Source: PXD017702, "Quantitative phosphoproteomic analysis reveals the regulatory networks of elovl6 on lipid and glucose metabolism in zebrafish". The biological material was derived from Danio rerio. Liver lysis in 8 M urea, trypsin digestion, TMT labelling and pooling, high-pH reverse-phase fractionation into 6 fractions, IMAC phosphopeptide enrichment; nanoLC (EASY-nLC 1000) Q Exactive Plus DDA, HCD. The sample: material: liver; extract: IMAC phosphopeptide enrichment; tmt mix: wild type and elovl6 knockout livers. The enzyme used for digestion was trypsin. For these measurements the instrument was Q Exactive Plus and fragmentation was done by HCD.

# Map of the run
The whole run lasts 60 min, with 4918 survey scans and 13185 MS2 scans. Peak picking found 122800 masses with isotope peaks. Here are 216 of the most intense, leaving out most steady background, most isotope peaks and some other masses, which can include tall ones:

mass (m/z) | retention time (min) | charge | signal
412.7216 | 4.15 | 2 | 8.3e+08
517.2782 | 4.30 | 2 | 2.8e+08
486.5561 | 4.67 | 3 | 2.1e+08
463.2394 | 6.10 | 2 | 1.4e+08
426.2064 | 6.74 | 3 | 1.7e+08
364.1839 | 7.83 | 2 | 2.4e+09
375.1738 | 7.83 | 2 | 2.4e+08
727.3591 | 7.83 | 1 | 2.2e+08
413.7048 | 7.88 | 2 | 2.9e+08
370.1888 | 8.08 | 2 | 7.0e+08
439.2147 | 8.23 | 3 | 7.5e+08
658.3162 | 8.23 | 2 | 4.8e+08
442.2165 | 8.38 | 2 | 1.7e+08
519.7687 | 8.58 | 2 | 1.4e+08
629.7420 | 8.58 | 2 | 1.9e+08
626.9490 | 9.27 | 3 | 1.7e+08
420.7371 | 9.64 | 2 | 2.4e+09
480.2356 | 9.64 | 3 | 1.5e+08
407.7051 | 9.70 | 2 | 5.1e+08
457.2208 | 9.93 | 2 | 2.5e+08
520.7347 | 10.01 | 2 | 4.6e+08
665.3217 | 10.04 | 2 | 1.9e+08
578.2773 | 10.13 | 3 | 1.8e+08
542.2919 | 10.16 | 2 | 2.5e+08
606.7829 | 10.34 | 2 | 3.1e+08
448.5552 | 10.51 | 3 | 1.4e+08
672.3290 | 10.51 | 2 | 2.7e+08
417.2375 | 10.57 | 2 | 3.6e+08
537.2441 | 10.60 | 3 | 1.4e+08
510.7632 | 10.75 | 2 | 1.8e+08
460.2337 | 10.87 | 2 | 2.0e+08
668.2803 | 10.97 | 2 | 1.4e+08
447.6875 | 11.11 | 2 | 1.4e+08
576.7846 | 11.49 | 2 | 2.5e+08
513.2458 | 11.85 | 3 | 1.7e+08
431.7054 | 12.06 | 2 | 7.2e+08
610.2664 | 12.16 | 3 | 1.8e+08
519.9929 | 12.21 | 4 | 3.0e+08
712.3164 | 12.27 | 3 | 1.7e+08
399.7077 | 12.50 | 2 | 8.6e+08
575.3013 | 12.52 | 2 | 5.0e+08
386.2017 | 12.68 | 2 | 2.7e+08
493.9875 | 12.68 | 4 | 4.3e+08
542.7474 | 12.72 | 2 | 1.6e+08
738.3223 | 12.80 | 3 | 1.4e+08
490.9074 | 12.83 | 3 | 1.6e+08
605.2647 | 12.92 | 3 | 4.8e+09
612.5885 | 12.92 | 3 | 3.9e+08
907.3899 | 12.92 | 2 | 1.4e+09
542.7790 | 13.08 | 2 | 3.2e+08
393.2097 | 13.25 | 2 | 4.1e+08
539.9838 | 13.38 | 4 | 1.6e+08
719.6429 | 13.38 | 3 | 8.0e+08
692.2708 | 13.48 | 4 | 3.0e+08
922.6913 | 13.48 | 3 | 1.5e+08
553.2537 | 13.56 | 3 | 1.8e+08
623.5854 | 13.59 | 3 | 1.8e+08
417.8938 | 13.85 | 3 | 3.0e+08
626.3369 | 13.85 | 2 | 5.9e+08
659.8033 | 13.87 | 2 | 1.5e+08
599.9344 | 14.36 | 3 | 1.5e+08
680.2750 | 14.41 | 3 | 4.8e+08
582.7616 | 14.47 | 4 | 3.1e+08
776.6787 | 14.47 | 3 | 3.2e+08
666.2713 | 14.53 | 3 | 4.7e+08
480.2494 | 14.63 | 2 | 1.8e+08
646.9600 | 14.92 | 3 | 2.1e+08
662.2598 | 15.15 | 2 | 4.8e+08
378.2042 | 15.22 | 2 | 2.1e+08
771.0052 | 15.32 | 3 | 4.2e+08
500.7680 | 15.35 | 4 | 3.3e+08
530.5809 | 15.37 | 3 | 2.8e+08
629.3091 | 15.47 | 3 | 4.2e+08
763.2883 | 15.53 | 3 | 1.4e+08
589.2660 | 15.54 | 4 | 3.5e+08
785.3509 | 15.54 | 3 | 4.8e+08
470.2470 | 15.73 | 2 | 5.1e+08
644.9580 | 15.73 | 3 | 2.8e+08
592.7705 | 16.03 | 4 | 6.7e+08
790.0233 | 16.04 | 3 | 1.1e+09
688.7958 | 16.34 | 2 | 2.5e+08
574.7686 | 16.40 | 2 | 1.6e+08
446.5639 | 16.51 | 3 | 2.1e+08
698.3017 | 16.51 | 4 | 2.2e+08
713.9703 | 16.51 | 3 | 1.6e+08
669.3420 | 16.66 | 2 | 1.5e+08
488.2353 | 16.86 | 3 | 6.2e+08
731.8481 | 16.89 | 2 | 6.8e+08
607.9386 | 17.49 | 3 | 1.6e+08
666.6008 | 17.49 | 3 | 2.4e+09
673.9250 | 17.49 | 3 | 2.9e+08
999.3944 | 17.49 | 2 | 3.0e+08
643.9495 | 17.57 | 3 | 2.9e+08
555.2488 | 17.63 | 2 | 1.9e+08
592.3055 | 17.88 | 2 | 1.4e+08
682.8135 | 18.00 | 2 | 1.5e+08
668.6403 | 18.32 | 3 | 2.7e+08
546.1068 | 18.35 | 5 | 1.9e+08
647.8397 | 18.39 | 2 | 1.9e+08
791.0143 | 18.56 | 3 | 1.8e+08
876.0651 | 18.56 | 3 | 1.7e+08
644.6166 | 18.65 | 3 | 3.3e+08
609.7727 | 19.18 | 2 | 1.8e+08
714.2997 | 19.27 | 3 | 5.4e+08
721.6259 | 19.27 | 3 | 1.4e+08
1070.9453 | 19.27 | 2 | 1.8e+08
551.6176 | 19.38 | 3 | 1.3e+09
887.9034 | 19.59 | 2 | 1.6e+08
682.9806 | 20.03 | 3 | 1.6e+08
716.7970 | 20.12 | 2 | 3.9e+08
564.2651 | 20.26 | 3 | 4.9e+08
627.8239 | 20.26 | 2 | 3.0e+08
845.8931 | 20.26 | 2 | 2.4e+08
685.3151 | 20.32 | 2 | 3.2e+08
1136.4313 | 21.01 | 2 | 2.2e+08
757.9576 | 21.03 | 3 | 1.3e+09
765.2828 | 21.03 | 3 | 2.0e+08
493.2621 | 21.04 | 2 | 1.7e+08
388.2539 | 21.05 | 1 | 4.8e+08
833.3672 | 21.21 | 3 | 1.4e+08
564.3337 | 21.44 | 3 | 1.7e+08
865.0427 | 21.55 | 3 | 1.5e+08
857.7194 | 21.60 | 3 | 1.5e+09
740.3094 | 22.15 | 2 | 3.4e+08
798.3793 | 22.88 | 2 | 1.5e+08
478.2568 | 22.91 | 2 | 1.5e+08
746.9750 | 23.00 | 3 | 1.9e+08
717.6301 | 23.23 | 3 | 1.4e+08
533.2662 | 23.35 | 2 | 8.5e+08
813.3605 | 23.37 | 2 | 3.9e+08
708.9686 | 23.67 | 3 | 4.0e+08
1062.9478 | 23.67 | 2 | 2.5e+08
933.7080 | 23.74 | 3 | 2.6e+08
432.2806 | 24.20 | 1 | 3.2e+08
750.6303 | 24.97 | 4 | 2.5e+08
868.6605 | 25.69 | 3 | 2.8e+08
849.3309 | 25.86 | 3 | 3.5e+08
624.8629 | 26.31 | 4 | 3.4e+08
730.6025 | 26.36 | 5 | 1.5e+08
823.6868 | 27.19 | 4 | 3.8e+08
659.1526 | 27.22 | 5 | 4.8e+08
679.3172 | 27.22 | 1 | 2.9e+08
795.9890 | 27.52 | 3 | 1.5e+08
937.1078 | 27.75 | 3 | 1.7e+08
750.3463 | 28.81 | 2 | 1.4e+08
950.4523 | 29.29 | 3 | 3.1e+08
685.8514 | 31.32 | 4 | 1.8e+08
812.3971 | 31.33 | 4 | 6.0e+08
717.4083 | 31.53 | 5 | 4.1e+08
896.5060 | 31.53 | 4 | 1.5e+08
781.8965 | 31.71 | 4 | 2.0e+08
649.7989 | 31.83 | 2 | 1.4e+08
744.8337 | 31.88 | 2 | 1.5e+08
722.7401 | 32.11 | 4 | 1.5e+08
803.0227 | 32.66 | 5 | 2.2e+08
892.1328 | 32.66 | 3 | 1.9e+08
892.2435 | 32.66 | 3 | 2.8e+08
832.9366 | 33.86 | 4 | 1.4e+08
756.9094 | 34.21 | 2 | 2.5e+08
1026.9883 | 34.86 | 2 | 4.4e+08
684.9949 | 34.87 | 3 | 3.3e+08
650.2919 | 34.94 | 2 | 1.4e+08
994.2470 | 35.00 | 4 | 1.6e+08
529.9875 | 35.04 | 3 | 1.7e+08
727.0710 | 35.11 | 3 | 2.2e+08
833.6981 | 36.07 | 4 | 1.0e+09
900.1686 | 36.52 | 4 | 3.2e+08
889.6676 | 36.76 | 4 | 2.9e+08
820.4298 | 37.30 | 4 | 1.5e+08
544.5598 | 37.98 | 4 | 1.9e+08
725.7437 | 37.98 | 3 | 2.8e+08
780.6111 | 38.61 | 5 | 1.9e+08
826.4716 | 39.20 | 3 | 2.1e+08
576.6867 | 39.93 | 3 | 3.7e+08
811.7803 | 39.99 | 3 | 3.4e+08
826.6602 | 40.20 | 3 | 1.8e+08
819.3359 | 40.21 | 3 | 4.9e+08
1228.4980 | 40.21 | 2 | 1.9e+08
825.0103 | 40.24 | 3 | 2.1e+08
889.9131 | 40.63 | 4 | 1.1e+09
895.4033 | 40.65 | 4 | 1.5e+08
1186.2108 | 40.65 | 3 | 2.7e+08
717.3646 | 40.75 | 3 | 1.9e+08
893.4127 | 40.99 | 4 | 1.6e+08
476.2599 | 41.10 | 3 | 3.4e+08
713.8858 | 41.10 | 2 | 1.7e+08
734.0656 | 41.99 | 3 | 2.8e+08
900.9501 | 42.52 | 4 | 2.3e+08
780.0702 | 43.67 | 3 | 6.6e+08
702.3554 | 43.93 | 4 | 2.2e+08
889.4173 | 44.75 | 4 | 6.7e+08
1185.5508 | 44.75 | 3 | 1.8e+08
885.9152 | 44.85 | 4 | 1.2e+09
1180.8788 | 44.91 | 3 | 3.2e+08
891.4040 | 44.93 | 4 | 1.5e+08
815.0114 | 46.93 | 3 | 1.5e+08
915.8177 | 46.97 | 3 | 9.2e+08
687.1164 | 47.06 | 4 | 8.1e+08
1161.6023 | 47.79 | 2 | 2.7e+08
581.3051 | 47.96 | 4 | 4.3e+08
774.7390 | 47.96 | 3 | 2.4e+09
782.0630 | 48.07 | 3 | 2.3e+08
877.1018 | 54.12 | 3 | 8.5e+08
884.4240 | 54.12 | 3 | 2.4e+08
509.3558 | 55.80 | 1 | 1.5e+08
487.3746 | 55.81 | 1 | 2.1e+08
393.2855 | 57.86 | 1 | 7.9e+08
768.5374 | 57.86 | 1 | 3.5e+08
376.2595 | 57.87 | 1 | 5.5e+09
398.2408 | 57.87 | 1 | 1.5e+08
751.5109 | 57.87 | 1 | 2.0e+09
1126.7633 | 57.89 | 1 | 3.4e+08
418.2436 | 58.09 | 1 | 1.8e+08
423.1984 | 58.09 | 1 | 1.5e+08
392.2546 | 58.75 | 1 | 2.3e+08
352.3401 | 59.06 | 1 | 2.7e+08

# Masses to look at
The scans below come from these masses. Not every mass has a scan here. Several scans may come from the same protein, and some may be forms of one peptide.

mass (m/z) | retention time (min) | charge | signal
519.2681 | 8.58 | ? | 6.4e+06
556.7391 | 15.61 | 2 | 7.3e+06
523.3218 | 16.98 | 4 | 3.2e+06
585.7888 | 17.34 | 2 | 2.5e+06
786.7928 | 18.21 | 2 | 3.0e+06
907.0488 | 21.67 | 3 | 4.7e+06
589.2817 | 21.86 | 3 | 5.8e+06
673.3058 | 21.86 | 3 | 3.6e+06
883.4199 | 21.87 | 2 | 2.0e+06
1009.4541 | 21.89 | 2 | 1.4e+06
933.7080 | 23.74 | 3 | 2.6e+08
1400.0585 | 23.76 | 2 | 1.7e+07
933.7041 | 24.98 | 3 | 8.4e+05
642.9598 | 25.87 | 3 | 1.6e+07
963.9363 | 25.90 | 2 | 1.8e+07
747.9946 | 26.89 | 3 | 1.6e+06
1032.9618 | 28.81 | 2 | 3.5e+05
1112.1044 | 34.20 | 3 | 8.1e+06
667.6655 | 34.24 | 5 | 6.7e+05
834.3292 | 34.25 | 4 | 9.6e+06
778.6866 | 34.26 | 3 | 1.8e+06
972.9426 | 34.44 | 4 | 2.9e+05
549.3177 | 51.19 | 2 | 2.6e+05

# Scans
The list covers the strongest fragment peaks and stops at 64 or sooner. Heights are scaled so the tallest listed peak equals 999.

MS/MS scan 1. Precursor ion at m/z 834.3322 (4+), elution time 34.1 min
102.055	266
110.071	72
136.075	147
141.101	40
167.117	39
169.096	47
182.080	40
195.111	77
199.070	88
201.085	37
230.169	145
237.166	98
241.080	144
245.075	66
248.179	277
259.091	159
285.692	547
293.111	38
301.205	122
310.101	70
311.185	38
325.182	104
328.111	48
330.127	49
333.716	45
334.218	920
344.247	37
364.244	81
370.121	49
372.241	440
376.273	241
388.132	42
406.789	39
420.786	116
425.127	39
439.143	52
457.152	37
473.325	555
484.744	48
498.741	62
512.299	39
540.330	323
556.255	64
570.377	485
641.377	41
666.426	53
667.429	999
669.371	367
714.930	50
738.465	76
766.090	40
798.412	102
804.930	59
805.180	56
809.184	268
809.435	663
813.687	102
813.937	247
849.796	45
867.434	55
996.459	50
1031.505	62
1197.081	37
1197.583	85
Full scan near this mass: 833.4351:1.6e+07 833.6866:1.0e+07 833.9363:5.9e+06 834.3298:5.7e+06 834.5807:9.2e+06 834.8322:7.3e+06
Best match: [TMT6plex]-AAPAEES[Phospho]EDDDDDDES[Phospho]EEEEAPPPK[TMT6plex]
Estimated probability: 0.90
Source protein: Nucleolin (ncl, B8JLQ3)
Assigned peaks:
mz,ion
102.055,E immonium
141.101,internal AP-CO
167.117,internal PP-CO
169.096,internal AP
195.111,internal PP
201.085,internal AE
230.169,whole tag
237.166,y2(2+)
241.080,internal EE-H2O
245.075,internal ED
259.091,internal EE
285.692,y3(2+)
301.205,b1
330.127,internal AEE
334.218,y4(2+)
344.247,a2
370.121,internal EEE-H2O
372.241,b2
376.273,y1
388.132,internal EEE
473.325,y2
540.330,b4
570.377,y3
641.377,a5
667.429,y4
669.371,b5
738.465,y5
798.412,b6
867.434,b7-H3PO4

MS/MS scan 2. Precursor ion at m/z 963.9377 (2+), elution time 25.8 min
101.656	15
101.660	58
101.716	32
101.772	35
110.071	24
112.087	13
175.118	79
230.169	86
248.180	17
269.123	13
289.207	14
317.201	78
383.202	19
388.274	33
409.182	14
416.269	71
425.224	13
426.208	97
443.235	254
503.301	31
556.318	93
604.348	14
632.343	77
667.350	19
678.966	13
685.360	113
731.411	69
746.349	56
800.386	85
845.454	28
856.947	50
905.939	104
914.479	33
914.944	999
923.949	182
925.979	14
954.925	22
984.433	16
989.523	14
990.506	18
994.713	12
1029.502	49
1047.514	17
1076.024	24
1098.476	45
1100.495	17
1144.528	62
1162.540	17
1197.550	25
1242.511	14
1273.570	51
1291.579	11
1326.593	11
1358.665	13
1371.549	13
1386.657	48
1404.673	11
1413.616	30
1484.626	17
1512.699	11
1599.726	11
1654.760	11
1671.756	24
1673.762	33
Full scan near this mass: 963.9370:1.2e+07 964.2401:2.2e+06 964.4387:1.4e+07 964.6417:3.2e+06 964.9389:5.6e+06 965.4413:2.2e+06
Best match: [TMT6plex]-SVSEVNS[Phospho]DDEIPGNR
Estimated probability: 0.99
Source protein: TATA element modulatory factor (tmf1, F1REB9)
Assigned peaks:
mz,ion
112.087,R-NH3 immonium
175.118,y1
230.169,whole tag
269.123,internal PGN
289.207,a1
317.201,b1
388.274,a2
416.269,b2
425.224,y4-H2O
426.208,y4-NH3
443.235,y4
503.301,b3
556.318,y5
604.348,a4
632.343,b4
667.350,y6-H2O
685.360,y6
731.411,b5
800.386,y7
845.454,b6
914.479,b7-H3PO4
914.944,parent-H3PO4(2+)
954.925,parent-H2O(2+)
984.433,y9-H3PO4
1029.502,b8-H3PO4
1098.476,y10-H3PO4
1144.528,b9-H3PO4
1197.550,y11-H3PO4
1242.511,b9
1273.570,b10-H3PO4
1326.593,y12-H3PO4
1371.549,b10
1386.657,b11-H3PO4
1413.616,y13-H3PO4
1484.626,b11
1512.699,y14-H3PO4
1654.760,b14-H3PO4

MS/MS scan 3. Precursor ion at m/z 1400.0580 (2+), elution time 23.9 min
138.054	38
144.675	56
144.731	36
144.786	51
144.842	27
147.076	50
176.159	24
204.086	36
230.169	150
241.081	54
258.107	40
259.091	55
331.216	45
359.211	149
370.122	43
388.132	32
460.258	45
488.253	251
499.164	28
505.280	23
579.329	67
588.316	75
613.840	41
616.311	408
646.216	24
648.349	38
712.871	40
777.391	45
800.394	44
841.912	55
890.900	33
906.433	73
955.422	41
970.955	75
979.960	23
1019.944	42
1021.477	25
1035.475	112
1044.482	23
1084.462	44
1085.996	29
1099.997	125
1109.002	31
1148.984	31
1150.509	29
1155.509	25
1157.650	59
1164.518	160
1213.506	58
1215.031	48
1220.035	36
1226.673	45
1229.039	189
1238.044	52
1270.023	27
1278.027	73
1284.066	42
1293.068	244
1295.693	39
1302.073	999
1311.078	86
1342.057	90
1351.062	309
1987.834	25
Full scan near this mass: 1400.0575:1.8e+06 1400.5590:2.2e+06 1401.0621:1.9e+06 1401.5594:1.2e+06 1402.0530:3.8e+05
Best match: [TMT6plex]-EEQPSK[TMT6plex]S[Phospho]S[Phospho]EEEEEEEEEQ
Estimated probability: 0.99
Source protein: High mobility group protein HMG-I/HMG-Y (hmga1a, Q6NV11)
Assigned peaks:
mz,ion
147.076,y1
230.169,whole tag
258.107,y2-H2O
259.091,y2-NH3
331.216,a1
359.211,b1
388.132,y3-NH3
460.258,a2
488.253,b2
588.316,a3
616.311,b3
646.216,y5-NH3
800.394,b5
890.900,b11-H3PO4(2+)
955.422,b12-H3PO4(2+)
1019.944,b13-H3PO4(2+)
1084.462,b14-H3PO4(2+)
1148.984,b15-H3PO4(2+)
1157.650,b6
1213.506,b16-H3PO4(2+)
1226.673,b7-H3PO4
1278.027,b17-H3PO4(2+)
1351.062,parent-H3PO4(2+)

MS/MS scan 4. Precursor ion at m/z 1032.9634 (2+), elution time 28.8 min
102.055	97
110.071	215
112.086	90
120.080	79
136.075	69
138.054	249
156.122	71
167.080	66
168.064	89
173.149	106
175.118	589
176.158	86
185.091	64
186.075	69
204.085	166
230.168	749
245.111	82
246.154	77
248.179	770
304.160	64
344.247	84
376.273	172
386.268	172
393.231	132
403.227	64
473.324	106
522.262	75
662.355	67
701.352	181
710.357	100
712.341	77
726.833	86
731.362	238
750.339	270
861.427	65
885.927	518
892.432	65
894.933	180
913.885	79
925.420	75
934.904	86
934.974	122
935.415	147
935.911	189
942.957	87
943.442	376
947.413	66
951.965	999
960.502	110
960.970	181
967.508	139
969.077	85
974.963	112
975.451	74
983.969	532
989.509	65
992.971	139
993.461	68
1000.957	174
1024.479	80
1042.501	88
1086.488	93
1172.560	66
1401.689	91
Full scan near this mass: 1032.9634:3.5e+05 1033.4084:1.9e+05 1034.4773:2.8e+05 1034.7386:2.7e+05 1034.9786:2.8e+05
Best match: [TMT6plex]-YST[Phospho]QM[Oxidation]SVPDQAELDR
Estimated probability: 0.35
Other candidates: [TMT6plex]-YSTQM[Oxidation]S[Phospho]VPDQAELDR - 0.30; [TMT6plex]-YS[Phospho]TQM[Oxidation]SVPDQAELDR - 0.25
Source protein: Pericentriolar material 1 protein isoform X1 (pcm1, A0AC58GAP5)
Assigned peaks for the leading candidate:
mz,ion
102.055,E immonium
112.086,R-NH3 immonium
136.075,Y immonium
175.118,y1
230.168,whole tag
393.231,b1
403.227,y3
731.362,y6
925.420,b6-H3PO4
943.442,y8
983.969,parent-H3PO4(2+)
1000.957,parent-CH4SO(2+)
1042.501,y9

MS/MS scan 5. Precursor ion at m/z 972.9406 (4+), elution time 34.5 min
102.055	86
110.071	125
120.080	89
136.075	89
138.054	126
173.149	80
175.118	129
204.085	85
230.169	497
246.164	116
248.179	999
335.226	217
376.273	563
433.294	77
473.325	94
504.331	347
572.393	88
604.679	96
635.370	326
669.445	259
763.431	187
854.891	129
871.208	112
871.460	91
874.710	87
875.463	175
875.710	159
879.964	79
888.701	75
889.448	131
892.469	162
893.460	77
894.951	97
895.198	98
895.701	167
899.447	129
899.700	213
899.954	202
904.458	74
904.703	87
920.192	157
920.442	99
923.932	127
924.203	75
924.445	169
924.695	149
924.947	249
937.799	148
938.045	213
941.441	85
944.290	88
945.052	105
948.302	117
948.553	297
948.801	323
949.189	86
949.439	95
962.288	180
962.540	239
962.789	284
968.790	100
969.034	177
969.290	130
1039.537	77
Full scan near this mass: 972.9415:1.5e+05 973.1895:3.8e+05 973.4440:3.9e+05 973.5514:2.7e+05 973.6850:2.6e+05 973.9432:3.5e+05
Best match: unidentified

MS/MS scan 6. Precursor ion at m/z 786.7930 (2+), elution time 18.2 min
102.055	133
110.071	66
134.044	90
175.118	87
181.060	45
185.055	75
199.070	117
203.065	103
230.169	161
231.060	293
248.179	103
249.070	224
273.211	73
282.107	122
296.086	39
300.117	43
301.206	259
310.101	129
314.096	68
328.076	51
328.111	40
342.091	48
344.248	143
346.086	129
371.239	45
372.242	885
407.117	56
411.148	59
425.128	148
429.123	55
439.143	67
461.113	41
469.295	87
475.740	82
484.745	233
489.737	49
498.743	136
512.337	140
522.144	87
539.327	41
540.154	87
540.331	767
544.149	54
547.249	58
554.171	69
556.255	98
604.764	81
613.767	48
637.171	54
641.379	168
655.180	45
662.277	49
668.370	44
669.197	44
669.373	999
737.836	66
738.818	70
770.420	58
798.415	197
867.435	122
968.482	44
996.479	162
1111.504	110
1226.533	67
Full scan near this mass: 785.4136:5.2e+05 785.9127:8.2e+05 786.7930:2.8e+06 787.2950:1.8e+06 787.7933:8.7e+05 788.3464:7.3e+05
Relative to scan 1, the neutral mass is about 1761.73 Da lighter. Shared peaks include that scan's b1, b2, b4, b5 and b6.
Best match: [TMT6plex]-AAPAEES[Phospho]EDDDD
Estimated probability: 0.99
Source protein: Nucleolin (ncl, B8JLQ3)
Assigned peaks:
mz,ion
102.055,E immonium
134.044,y1
230.169,whole tag
231.060,y2-H2O
249.070,y2
273.211,a1
301.206,b1
344.248,a2
346.086,y3-H2O
372.242,b2
461.113,y4-H2O
469.295,b3
512.337,a4
540.331,b4
641.379,a5
669.373,b5
770.420,a6
798.415,b6
867.435,b7-H3PO4
996.479,b8-H3PO4
1111.504,b9-H3PO4
1226.533,b10-H3PO4

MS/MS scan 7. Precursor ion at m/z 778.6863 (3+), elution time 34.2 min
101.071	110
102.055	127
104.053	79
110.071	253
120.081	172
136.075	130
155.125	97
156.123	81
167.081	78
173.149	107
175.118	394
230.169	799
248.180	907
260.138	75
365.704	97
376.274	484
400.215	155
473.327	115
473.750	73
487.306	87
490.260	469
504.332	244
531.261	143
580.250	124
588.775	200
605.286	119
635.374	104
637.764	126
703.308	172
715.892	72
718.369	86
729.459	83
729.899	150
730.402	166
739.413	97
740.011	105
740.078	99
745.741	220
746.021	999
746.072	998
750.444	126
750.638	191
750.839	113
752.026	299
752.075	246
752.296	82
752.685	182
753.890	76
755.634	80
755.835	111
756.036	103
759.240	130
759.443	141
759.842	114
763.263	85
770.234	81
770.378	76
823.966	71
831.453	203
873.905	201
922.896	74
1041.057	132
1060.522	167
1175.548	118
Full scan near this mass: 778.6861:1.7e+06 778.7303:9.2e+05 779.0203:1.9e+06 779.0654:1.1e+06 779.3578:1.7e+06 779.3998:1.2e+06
Best match: [TMT6plex]-ETGGRS[Phospho]FDDNDLIDVSER
Estimated probability: 0.98
Source protein: CD99 molecule isoform 1 precursor (cd99, A0JMK7)
Assigned peaks:
mz,ion
102.055,E immonium
120.081,F immonium
175.118,y1
230.169,whole tag
365.704,b5(2+)
400.215,b6-H3PO4(2+)
490.260,y4
531.261,b8-H3PO4(2+)
580.250,b8(2+)
588.775,b9-H3PO4(2+)
605.286,y5
637.764,b9(2+)
703.308,b11-H3PO4(2+)
718.369,y6
730.402,b5
746.021,parent-H3PO4(3+)
752.296,b11(2+)
831.453,y7
873.905,b14-H3PO4(2+)
922.896,b14(2+)
1060.522,y9
1175.548,y10

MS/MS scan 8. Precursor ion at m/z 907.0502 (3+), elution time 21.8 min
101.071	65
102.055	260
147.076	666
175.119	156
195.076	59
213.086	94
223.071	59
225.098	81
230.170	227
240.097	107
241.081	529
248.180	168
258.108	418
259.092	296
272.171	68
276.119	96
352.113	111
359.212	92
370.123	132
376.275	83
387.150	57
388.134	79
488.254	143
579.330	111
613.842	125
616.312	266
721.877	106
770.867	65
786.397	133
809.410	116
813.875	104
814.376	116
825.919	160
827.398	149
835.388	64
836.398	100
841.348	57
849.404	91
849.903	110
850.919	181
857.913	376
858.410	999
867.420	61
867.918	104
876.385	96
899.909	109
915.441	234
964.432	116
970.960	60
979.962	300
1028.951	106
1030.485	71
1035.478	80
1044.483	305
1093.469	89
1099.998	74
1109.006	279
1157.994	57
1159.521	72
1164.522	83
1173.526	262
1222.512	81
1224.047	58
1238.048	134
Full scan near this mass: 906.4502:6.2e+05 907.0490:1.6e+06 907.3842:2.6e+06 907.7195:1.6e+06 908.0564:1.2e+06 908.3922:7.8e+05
Compared with scan 3, the neutral mass is about 79.97 Da lighter. Recurring here: that scan's b1, b2, b3 and y1.
Best match: [TMT6plex]-EEQPSK[TMT6plex]S[Phospho]SEEEEEEEEEQ
Estimated probability: 0.85
Other candidates: [TMT6plex]-EEQPSK[TMT6plex]SS[Phospho]EEEEEEEEEQ - 0.05; [TMT6plex]-EEQPS[Phospho]K[TMT6plex]SSEEEEEEEEEQ - 0.05
Source protein: High mobility group protein HMG-I/HMG-Y (hmga1a, Q6NV11)
Assigned peaks for the leading candidate:
mz,ion
101.071,Q immonium
102.055,E immonium
147.076,y1
230.170,whole tag
258.108,y2-H2O
259.092,y2-NH3
276.119,y2
359.212,b1
387.150,y3-H2O
388.134,y3-NH3
488.254,b2
579.330,b6(2+)
613.842,b7-H3PO4(2+)
616.312,b3
721.877,b9-H3PO4(2+)
770.867,b9(2+)
786.397,b10-H3PO4(2+)
835.388,b10(2+)
850.919,b11-H3PO4(2+)
899.909,b11(2+)
915.441,b12-H3PO4(2+)
964.432,b12(2+)
979.962,b13-H3PO4(2+)
1028.951,b13(2+)
1044.483,b14-H3PO4(2+)
1093.469,b14(2+)
1109.006,b15-H3PO4(2+)
1157.994,b15(2+)
1173.526,b16-H3PO4(2+)
1222.512,b16(2+)
1238.048,b17-H3PO4(2+)

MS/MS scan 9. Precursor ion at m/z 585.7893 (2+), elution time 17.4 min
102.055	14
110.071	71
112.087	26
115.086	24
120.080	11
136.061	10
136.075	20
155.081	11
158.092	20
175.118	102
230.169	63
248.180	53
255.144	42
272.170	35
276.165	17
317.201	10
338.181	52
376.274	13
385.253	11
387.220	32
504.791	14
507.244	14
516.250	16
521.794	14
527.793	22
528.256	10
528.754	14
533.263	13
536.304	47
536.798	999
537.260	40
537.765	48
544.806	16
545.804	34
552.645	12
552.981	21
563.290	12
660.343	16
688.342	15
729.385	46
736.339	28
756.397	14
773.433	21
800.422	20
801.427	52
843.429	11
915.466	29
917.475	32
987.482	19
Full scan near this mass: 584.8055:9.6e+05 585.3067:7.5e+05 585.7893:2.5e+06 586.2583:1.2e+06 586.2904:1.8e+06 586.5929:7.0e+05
Best match: [TMT6plex]-SASS[Phospho]GSLPR
Estimated probability: 0.35
Other candidates: [TMT6plex]-SASSGS[Phospho]LPR - 0.35; [TMT6plex]-SAS[Phospho]SGSLPR - 0.25
Source protein: Neurabin-1 (ppp1r9alb, A0A8M9PX85)
Assigned peaks for the leading candidate:
mz,ion
112.087,R-NH3 immonium
158.092,y1-NH3
175.118,y1
230.169,whole tag
255.144,y2-NH3
272.170,y2
317.201,b1
385.253,y3
536.798,parent-H3PO4(2+)
688.342,b6-H3PO4
756.397,y8-H3PO4
801.427,b7-H3PO4

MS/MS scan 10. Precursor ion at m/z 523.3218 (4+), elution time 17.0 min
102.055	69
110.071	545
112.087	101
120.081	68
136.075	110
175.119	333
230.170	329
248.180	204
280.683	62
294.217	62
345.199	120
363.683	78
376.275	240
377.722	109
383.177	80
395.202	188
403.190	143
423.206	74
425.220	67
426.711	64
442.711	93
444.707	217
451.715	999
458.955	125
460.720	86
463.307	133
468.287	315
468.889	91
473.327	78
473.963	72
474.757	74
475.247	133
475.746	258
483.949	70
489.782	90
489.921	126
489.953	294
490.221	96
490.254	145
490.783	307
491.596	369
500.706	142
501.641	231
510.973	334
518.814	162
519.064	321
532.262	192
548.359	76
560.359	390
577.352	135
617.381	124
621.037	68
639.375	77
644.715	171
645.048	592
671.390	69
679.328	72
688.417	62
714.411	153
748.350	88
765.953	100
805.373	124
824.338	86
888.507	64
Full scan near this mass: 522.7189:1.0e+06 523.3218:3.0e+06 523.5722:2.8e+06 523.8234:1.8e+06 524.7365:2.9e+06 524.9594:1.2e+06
Best match: [TMT6plex]-K[TMT6plex]AEK[TMT6plex]EEQPSK[TMT6plex]
Estimated probability: 0.99
Source protein: High mobility group protein HMG-I/HMG-Y (hmga1a, Q6NV11)
Assigned peaks:
mz,ion
102.055,E immonium
230.170,whole tag
280.683,y3(2+)
294.217,b1(2+)
376.275,y1
463.307,y2
468.287,b6(3+)
510.973,b7(3+)
518.814,parent-H2O(4+)
519.064,parent-NH3(4+)
560.359,y3
671.390,y4-NH3
688.417,y4
765.953,b7(2+)

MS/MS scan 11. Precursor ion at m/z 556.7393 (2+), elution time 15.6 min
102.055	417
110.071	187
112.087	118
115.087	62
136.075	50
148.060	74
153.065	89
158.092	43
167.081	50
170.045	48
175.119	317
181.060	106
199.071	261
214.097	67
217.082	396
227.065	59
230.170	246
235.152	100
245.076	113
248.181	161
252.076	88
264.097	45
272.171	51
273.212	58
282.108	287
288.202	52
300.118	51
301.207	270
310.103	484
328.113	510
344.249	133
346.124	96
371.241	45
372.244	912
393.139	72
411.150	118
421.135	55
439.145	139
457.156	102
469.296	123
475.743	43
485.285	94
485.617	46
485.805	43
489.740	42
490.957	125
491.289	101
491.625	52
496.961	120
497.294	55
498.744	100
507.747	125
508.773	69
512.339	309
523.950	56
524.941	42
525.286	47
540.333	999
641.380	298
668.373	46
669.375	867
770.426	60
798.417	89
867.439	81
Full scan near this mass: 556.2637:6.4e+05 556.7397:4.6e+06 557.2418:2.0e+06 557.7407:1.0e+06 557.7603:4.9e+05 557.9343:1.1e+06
Against scan 6, the neutral mass is about 460.11 Da lighter. Shared peaks include that scan's b1, b2, b3, b4, b5 and b6.
Best match: [TMT6plex]-AAPAEES[Phospho]E
Estimated probability: 0.99
Source protein: Nucleolin (ncl, B8JLQ3)
Assigned peaks:
mz,ion
102.055,E immonium
148.060,y1
217.082,y2-H3PO4
230.170,whole tag
273.212,a1
301.207,b1
344.249,a2
346.124,y3-H3PO4
372.244,b2
469.296,b3
507.747,parent-H3PO4(2+)
512.339,a4
540.333,b4
641.380,a5
669.375,b5
770.426,a6
798.417,b6
867.439,b7-H3PO4

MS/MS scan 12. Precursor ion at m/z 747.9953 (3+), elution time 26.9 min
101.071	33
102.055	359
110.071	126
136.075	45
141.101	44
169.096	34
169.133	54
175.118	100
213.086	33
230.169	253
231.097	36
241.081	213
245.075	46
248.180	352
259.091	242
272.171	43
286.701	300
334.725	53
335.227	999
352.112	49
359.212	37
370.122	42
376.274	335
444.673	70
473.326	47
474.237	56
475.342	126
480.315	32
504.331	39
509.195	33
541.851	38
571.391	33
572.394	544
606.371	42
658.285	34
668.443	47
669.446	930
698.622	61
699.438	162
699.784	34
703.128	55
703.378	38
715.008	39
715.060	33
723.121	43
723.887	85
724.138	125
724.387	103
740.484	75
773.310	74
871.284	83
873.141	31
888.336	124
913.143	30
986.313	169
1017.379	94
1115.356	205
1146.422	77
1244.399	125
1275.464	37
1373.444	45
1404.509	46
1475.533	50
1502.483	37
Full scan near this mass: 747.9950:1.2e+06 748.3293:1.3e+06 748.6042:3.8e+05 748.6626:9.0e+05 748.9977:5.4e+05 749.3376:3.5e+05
Best match: [TMT6plex]-EDS[Phospho]DDDEEEEAPPVK[TMT6plex]
Estimated probability: 0.99
Source protein: Nucleolin (ncl, B8JLQ3)
Assigned peaks:
mz,ion
102.055,E immonium
141.101,internal AP-CO
169.096,internal AP
230.169,whole tag
231.097,internal EE-CO
241.081,internal EE-H2O
245.075,internal DE
259.091,internal EE
286.701,y3(2+)
335.227,y4(2+)
359.212,b1
376.274,y1
474.237,b2
475.342,y2
572.394,y3
658.285,b4-H3PO4
669.446,y4
740.484,y5
773.310,b5-H3PO4
871.284,b5
888.336,b6-H3PO4
986.313,b6
1017.379,b7-H3PO4
1115.356,b7
1146.422,b8-H3PO4
1244.399,b8
1275.464,b9-H3PO4
1373.444,b9
1404.509,b10-H3PO4
1475.533,b11-H3PO4
1502.483,b10

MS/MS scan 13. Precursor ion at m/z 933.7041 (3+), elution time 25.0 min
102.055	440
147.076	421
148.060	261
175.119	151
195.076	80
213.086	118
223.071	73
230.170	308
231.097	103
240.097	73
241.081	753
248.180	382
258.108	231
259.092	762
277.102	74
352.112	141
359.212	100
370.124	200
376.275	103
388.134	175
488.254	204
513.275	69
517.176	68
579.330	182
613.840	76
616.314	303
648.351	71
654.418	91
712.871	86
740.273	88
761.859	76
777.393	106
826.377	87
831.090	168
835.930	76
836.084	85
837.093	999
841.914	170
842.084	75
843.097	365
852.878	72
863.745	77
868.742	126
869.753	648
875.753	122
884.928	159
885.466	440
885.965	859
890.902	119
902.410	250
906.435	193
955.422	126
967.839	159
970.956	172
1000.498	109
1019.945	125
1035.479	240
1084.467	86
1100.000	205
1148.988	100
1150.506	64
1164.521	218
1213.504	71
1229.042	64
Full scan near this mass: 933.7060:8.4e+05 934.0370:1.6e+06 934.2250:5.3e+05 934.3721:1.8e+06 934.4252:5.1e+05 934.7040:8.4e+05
The same neutral mass as scan 3, at another charge. The peaks in common include that scan's b1, b2, b3 and y1.
Best match: [TMT6plex]-EEQPSK[TMT6plex]S[Phospho]S[Phospho]EEEEEEEEEQ
Estimated probability: 0.85
Other candidates: [TMT6plex]-EEQPS[Phospho]K[TMT6plex]SS[Phospho]EEEEEEEEEQ - 0.10
Source protein: High mobility group protein HMG-I/HMG-Y (hmga1a, Q6NV11)
Assigned peaks for the leading candidate:
mz,ion
102.055,E immonium
147.076,y1
230.170,whole tag
258.108,y2-H2O
259.092,y2-NH3
359.212,b1
388.134,y3-NH3
488.254,b2
517.176,y4-NH3
579.330,b6(2+)
613.840,b7-H3PO4(2+)
616.314,b3
761.859,b9-H3PO4(2+)
826.377,b10-H3PO4(2+)
890.902,b11-H3PO4(2+)
955.422,b12-H3PO4(2+)
1019.945,b13-H3PO4(2+)
1084.467,b14-H3PO4(2+)
1148.988,b15-H3PO4(2+)
1213.504,b16-H3PO4(2+)

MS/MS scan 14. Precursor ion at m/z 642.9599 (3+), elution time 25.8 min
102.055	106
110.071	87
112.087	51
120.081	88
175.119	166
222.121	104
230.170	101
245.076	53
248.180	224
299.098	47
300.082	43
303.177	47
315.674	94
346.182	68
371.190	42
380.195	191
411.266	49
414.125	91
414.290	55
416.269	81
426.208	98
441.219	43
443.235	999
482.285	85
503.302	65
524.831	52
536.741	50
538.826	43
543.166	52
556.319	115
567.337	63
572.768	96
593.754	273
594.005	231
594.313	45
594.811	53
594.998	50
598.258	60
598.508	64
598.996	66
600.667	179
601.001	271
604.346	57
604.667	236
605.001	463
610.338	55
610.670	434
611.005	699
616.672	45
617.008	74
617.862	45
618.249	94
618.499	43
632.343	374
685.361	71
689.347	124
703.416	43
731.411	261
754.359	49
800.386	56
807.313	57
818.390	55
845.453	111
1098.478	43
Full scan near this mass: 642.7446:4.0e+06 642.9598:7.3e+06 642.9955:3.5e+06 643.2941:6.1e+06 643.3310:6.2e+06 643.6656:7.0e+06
The same neutral mass as scan 2, in a different charge state and at about the same time. The peaks in common include that scan's b4, b5, b6, y1, y4, y5, y6 and y7.
Best match: [TMT6plex]-SVSEVNS[Phospho]DDEIPGNR
Estimated probability: 0.99
Source protein: TATA element modulatory factor (tmf1, F1REB9)
Assigned peaks:
mz,ion
102.055,E immonium
112.087,R-NH3 immonium
175.119,y1
222.121,y4(2+)
230.170,whole tag
346.182,y3
416.269,b2
426.208,y4-NH3
443.235,y4
503.302,b3
556.319,y5
604.346,a4
632.343,b4
685.361,y6
703.416,a5
731.411,b5
800.386,y7
845.453,b6
1098.478,y10-H3PO4

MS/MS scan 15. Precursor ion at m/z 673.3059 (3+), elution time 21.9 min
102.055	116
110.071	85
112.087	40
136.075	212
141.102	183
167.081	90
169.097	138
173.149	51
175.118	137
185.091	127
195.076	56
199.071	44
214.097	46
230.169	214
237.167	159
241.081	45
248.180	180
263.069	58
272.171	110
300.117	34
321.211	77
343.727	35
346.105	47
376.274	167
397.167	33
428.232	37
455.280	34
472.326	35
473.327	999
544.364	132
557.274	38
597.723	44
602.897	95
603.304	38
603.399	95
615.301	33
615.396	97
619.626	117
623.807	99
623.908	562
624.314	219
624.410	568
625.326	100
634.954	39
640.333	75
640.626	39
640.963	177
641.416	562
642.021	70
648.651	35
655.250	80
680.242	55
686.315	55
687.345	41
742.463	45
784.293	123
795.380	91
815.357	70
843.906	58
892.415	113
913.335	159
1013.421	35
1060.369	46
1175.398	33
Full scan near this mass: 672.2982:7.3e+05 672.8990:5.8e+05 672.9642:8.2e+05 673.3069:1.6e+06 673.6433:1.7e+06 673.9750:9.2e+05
Best match: [TMT6plex]-S[Phospho]EEEEM[Oxidation]DTTPAPK[TMT6plex]
Estimated probability: 0.99
Source protein: Nucleolin (ncl, B8JLQ3)
Assigned peaks:
mz,ion
102.055,E immonium
230.169,whole tag
237.167,y2(2+)
321.211,y4(2+)
376.274,y1
397.167,b1
428.232,b2-H3PO4
473.327,y2
544.364,y3
557.274,b3-H3PO4
641.416,y4
655.250,b3
686.315,b4-H3PO4
742.463,y5
784.293,b4
815.357,b5-H3PO4
913.335,b5
1060.369,b6
1175.398,b7

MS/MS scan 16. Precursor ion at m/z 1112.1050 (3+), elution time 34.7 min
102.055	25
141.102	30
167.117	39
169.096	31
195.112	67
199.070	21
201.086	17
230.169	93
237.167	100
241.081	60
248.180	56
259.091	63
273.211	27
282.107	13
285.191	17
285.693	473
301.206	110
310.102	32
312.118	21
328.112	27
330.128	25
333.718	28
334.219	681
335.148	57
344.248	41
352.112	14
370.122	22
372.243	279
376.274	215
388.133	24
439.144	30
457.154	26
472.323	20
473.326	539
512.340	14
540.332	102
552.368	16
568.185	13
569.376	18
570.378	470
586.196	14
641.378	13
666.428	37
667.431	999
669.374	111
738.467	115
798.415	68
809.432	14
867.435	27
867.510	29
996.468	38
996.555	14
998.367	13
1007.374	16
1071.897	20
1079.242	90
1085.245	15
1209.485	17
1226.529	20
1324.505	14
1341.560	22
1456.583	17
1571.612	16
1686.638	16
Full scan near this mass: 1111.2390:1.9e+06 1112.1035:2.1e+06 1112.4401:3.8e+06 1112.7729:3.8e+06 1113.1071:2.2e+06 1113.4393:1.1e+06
The same neutral mass as scan 1, at another charge. Recurring here: that scan's y1, y2, y2(2+), y3, y3(2+), y4, y4(2+) and y5.
Best match: [TMT6plex]-AAPAEES[Phospho]EDDDDDDES[Phospho]EEEEAPPPK[TMT6plex]
Estimated probability: 0.99
Source protein: Nucleolin (ncl, B8JLQ3)
Assigned peaks:
mz,ion
102.055,E immonium
141.102,internal AP-CO
167.117,internal PP-CO
169.096,internal AP
195.112,internal PP
201.086,internal AE
230.169,whole tag
237.167,y2(2+)
241.081,internal EE-H2O
259.091,internal EE
273.211,a1
285.693,y3(2+)
301.206,b1
312.118,internal AEE-H2O
330.128,internal AEE
334.219,y4(2+)
344.248,a2
370.122,internal EEE-H2O
372.243,b2
376.274,y1
388.133,internal EEE
473.326,y2
512.340,a4
540.332,b4
552.368,y3-H2O
570.378,y3
641.378,a5
667.431,y4
669.374,b5
738.467,y5
798.415,b6
867.435,b7-H3PO4
867.510,y6
996.555,y7
1209.485,b9
1226.529,b10-H3PO4
1324.505,b10
1341.560,b11-H3PO4
1456.583,b12-H3PO4
1571.612,b13-H3PO4
1686.638,b14-H3PO4

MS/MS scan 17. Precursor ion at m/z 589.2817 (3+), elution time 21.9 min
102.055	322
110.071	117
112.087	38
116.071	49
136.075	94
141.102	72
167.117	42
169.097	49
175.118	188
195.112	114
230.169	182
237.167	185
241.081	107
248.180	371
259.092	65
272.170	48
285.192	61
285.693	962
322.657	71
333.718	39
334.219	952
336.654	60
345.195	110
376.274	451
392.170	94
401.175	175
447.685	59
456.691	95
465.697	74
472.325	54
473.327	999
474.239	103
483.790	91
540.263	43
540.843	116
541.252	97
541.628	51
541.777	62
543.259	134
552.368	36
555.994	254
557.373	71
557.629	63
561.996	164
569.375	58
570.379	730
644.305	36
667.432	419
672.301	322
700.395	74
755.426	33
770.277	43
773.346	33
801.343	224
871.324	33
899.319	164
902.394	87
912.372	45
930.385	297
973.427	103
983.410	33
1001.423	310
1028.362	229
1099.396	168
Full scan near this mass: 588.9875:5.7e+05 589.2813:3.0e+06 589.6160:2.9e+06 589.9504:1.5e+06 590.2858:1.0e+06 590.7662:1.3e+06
Best match: [TMT6plex]-DES[Phospho]EEEAPPPK[TMT6plex]
Estimated probability: 0.99
Source protein: Nucleolin (ncl, B8JLQ3)
Assigned peaks:
mz,ion
102.055,E immonium
141.102,internal AP-CO
167.117,internal PP-CO
169.097,internal AP
195.112,internal PP
230.169,whole tag
237.167,y2(2+)
241.081,internal EE-H2O
259.092,internal EE
285.693,y3(2+)
334.219,y4(2+)
345.195,b1
376.274,y1
473.327,y2
474.239,b2
543.259,b3-H3PO4
552.368,y3-H2O
570.379,y3
667.432,y4
672.301,b4-H3PO4
770.277,b4
801.343,b5-H3PO4
871.324,a5
899.319,b5
930.385,b6-H3PO4
1001.423,b7-H3PO4
1028.362,b6
1099.396,b7

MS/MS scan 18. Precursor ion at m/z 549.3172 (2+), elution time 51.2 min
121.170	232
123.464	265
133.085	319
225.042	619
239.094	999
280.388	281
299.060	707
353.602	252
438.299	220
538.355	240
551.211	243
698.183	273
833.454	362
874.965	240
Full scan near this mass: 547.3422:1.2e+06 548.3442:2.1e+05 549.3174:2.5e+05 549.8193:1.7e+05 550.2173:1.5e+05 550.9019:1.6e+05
Best match: [TMT6plex]-NESLLHR
Estimated probability: 0.60
Source protein: Nuclear mitotic apparatus protein 1 isoform X1 (numa1, A0AC58HBF3), if the peptide is right
Assigned peaks:
mz,ion
538.355,y4

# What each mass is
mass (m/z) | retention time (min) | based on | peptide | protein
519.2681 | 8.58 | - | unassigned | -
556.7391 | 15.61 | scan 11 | [TMT6plex]-AAPAEES[Phospho]E | ncl
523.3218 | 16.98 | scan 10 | [TMT6plex]-K[TMT6plex]AEK[TMT6plex]EEQPSK[TMT6plex] | hmga1a
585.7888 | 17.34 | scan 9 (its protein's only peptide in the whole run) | [TMT6plex]-SASS[Phospho]GSLPR (site uncertain) | ppp1r9alb (rests on one peptide)
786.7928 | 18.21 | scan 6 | [TMT6plex]-AAPAEES[Phospho]EDDDD | ncl
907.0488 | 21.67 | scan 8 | [TMT6plex]-EEQPSK[TMT6plex]S[Phospho]SEEEEEEEEEQ (site uncertain) | hmga1a
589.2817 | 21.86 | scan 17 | [TMT6plex]-DES[Phospho]EEEAPPPK[TMT6plex] | ncl
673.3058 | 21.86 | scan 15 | [TMT6plex]-S[Phospho]EEEEM[Oxidation]DTTPAPK[TMT6plex] | ncl
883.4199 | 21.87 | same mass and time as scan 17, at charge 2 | [TMT6plex]-DES[Phospho]EEEAPPPK[TMT6plex] | ncl
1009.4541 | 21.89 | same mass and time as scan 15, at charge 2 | [TMT6plex]-S[Phospho]EEEEM[Oxidation]DTTPAPK[TMT6plex] | ncl
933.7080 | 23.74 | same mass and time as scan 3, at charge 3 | [TMT6plex]-EEQPSK[TMT6plex]S[Phospho]S[Phospho]EEEEEEEEEQ | hmga1a
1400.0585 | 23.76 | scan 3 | [TMT6plex]-EEQPSK[TMT6plex]S[Phospho]S[Phospho]EEEEEEEEEQ | hmga1a
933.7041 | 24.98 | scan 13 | [TMT6plex]-EEQPSK[TMT6plex]S[Phospho]S[Phospho]EEEEEEEEEQ (site uncertain) | hmga1a
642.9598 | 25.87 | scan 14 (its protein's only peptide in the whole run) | [TMT6plex]-SVSEVNS[Phospho]DDEIPGNR | tmf1 (rests on one peptide)
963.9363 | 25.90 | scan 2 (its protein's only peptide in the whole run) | [TMT6plex]-SVSEVNS[Phospho]DDEIPGNR | tmf1 (rests on one peptide)
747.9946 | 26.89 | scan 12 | [TMT6plex]-EDS[Phospho]DDDEEEEAPPVK[TMT6plex] | ncl
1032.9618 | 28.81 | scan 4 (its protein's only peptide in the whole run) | [TMT6plex]-YST[Phospho]QM[Oxidation]SVPDQAELDR (site uncertain) | pcm1 (rests on one peptide)
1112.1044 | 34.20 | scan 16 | [TMT6plex]-AAPAEES[Phospho]EDDDDDDES[Phospho]EEEEAPPPK[TMT6plex] | ncl
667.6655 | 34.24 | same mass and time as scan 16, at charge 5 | [TMT6plex]-AAPAEES[Phospho]EDDDDDDES[Phospho]EEEEAPPPK[TMT6plex] | ncl
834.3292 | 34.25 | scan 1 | [TMT6plex]-AAPAEES[Phospho]EDDDDDDES[Phospho]EEEEAPPPK[TMT6plex] | ncl
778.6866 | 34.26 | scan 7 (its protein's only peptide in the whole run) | [TMT6plex]-ETGGRS[Phospho]FDDNDLIDVSER | cd99 (rests on one peptide)
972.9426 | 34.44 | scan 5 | unassigned | -
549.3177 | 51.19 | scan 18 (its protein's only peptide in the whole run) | [TMT6plex]-NESLLHR (uncertain) | numa1, if the peptide is right (rests on one peptide)

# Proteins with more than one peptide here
- Scans 1, 6, 11, 12, 15, 16 and 17: 6 peptides of Nucleolin (ncl, B8JLQ3). These scans cover residues 32-46, 80-90, 156-180 and 212-224 of its 704 residues.
- Scans 3, 8, 10 and 13: 2 peptides of High mobility group protein HMG-I/HMG-Y (hmga1a, Q6NV11). These scans cover residues 80-101 of its 101 residues.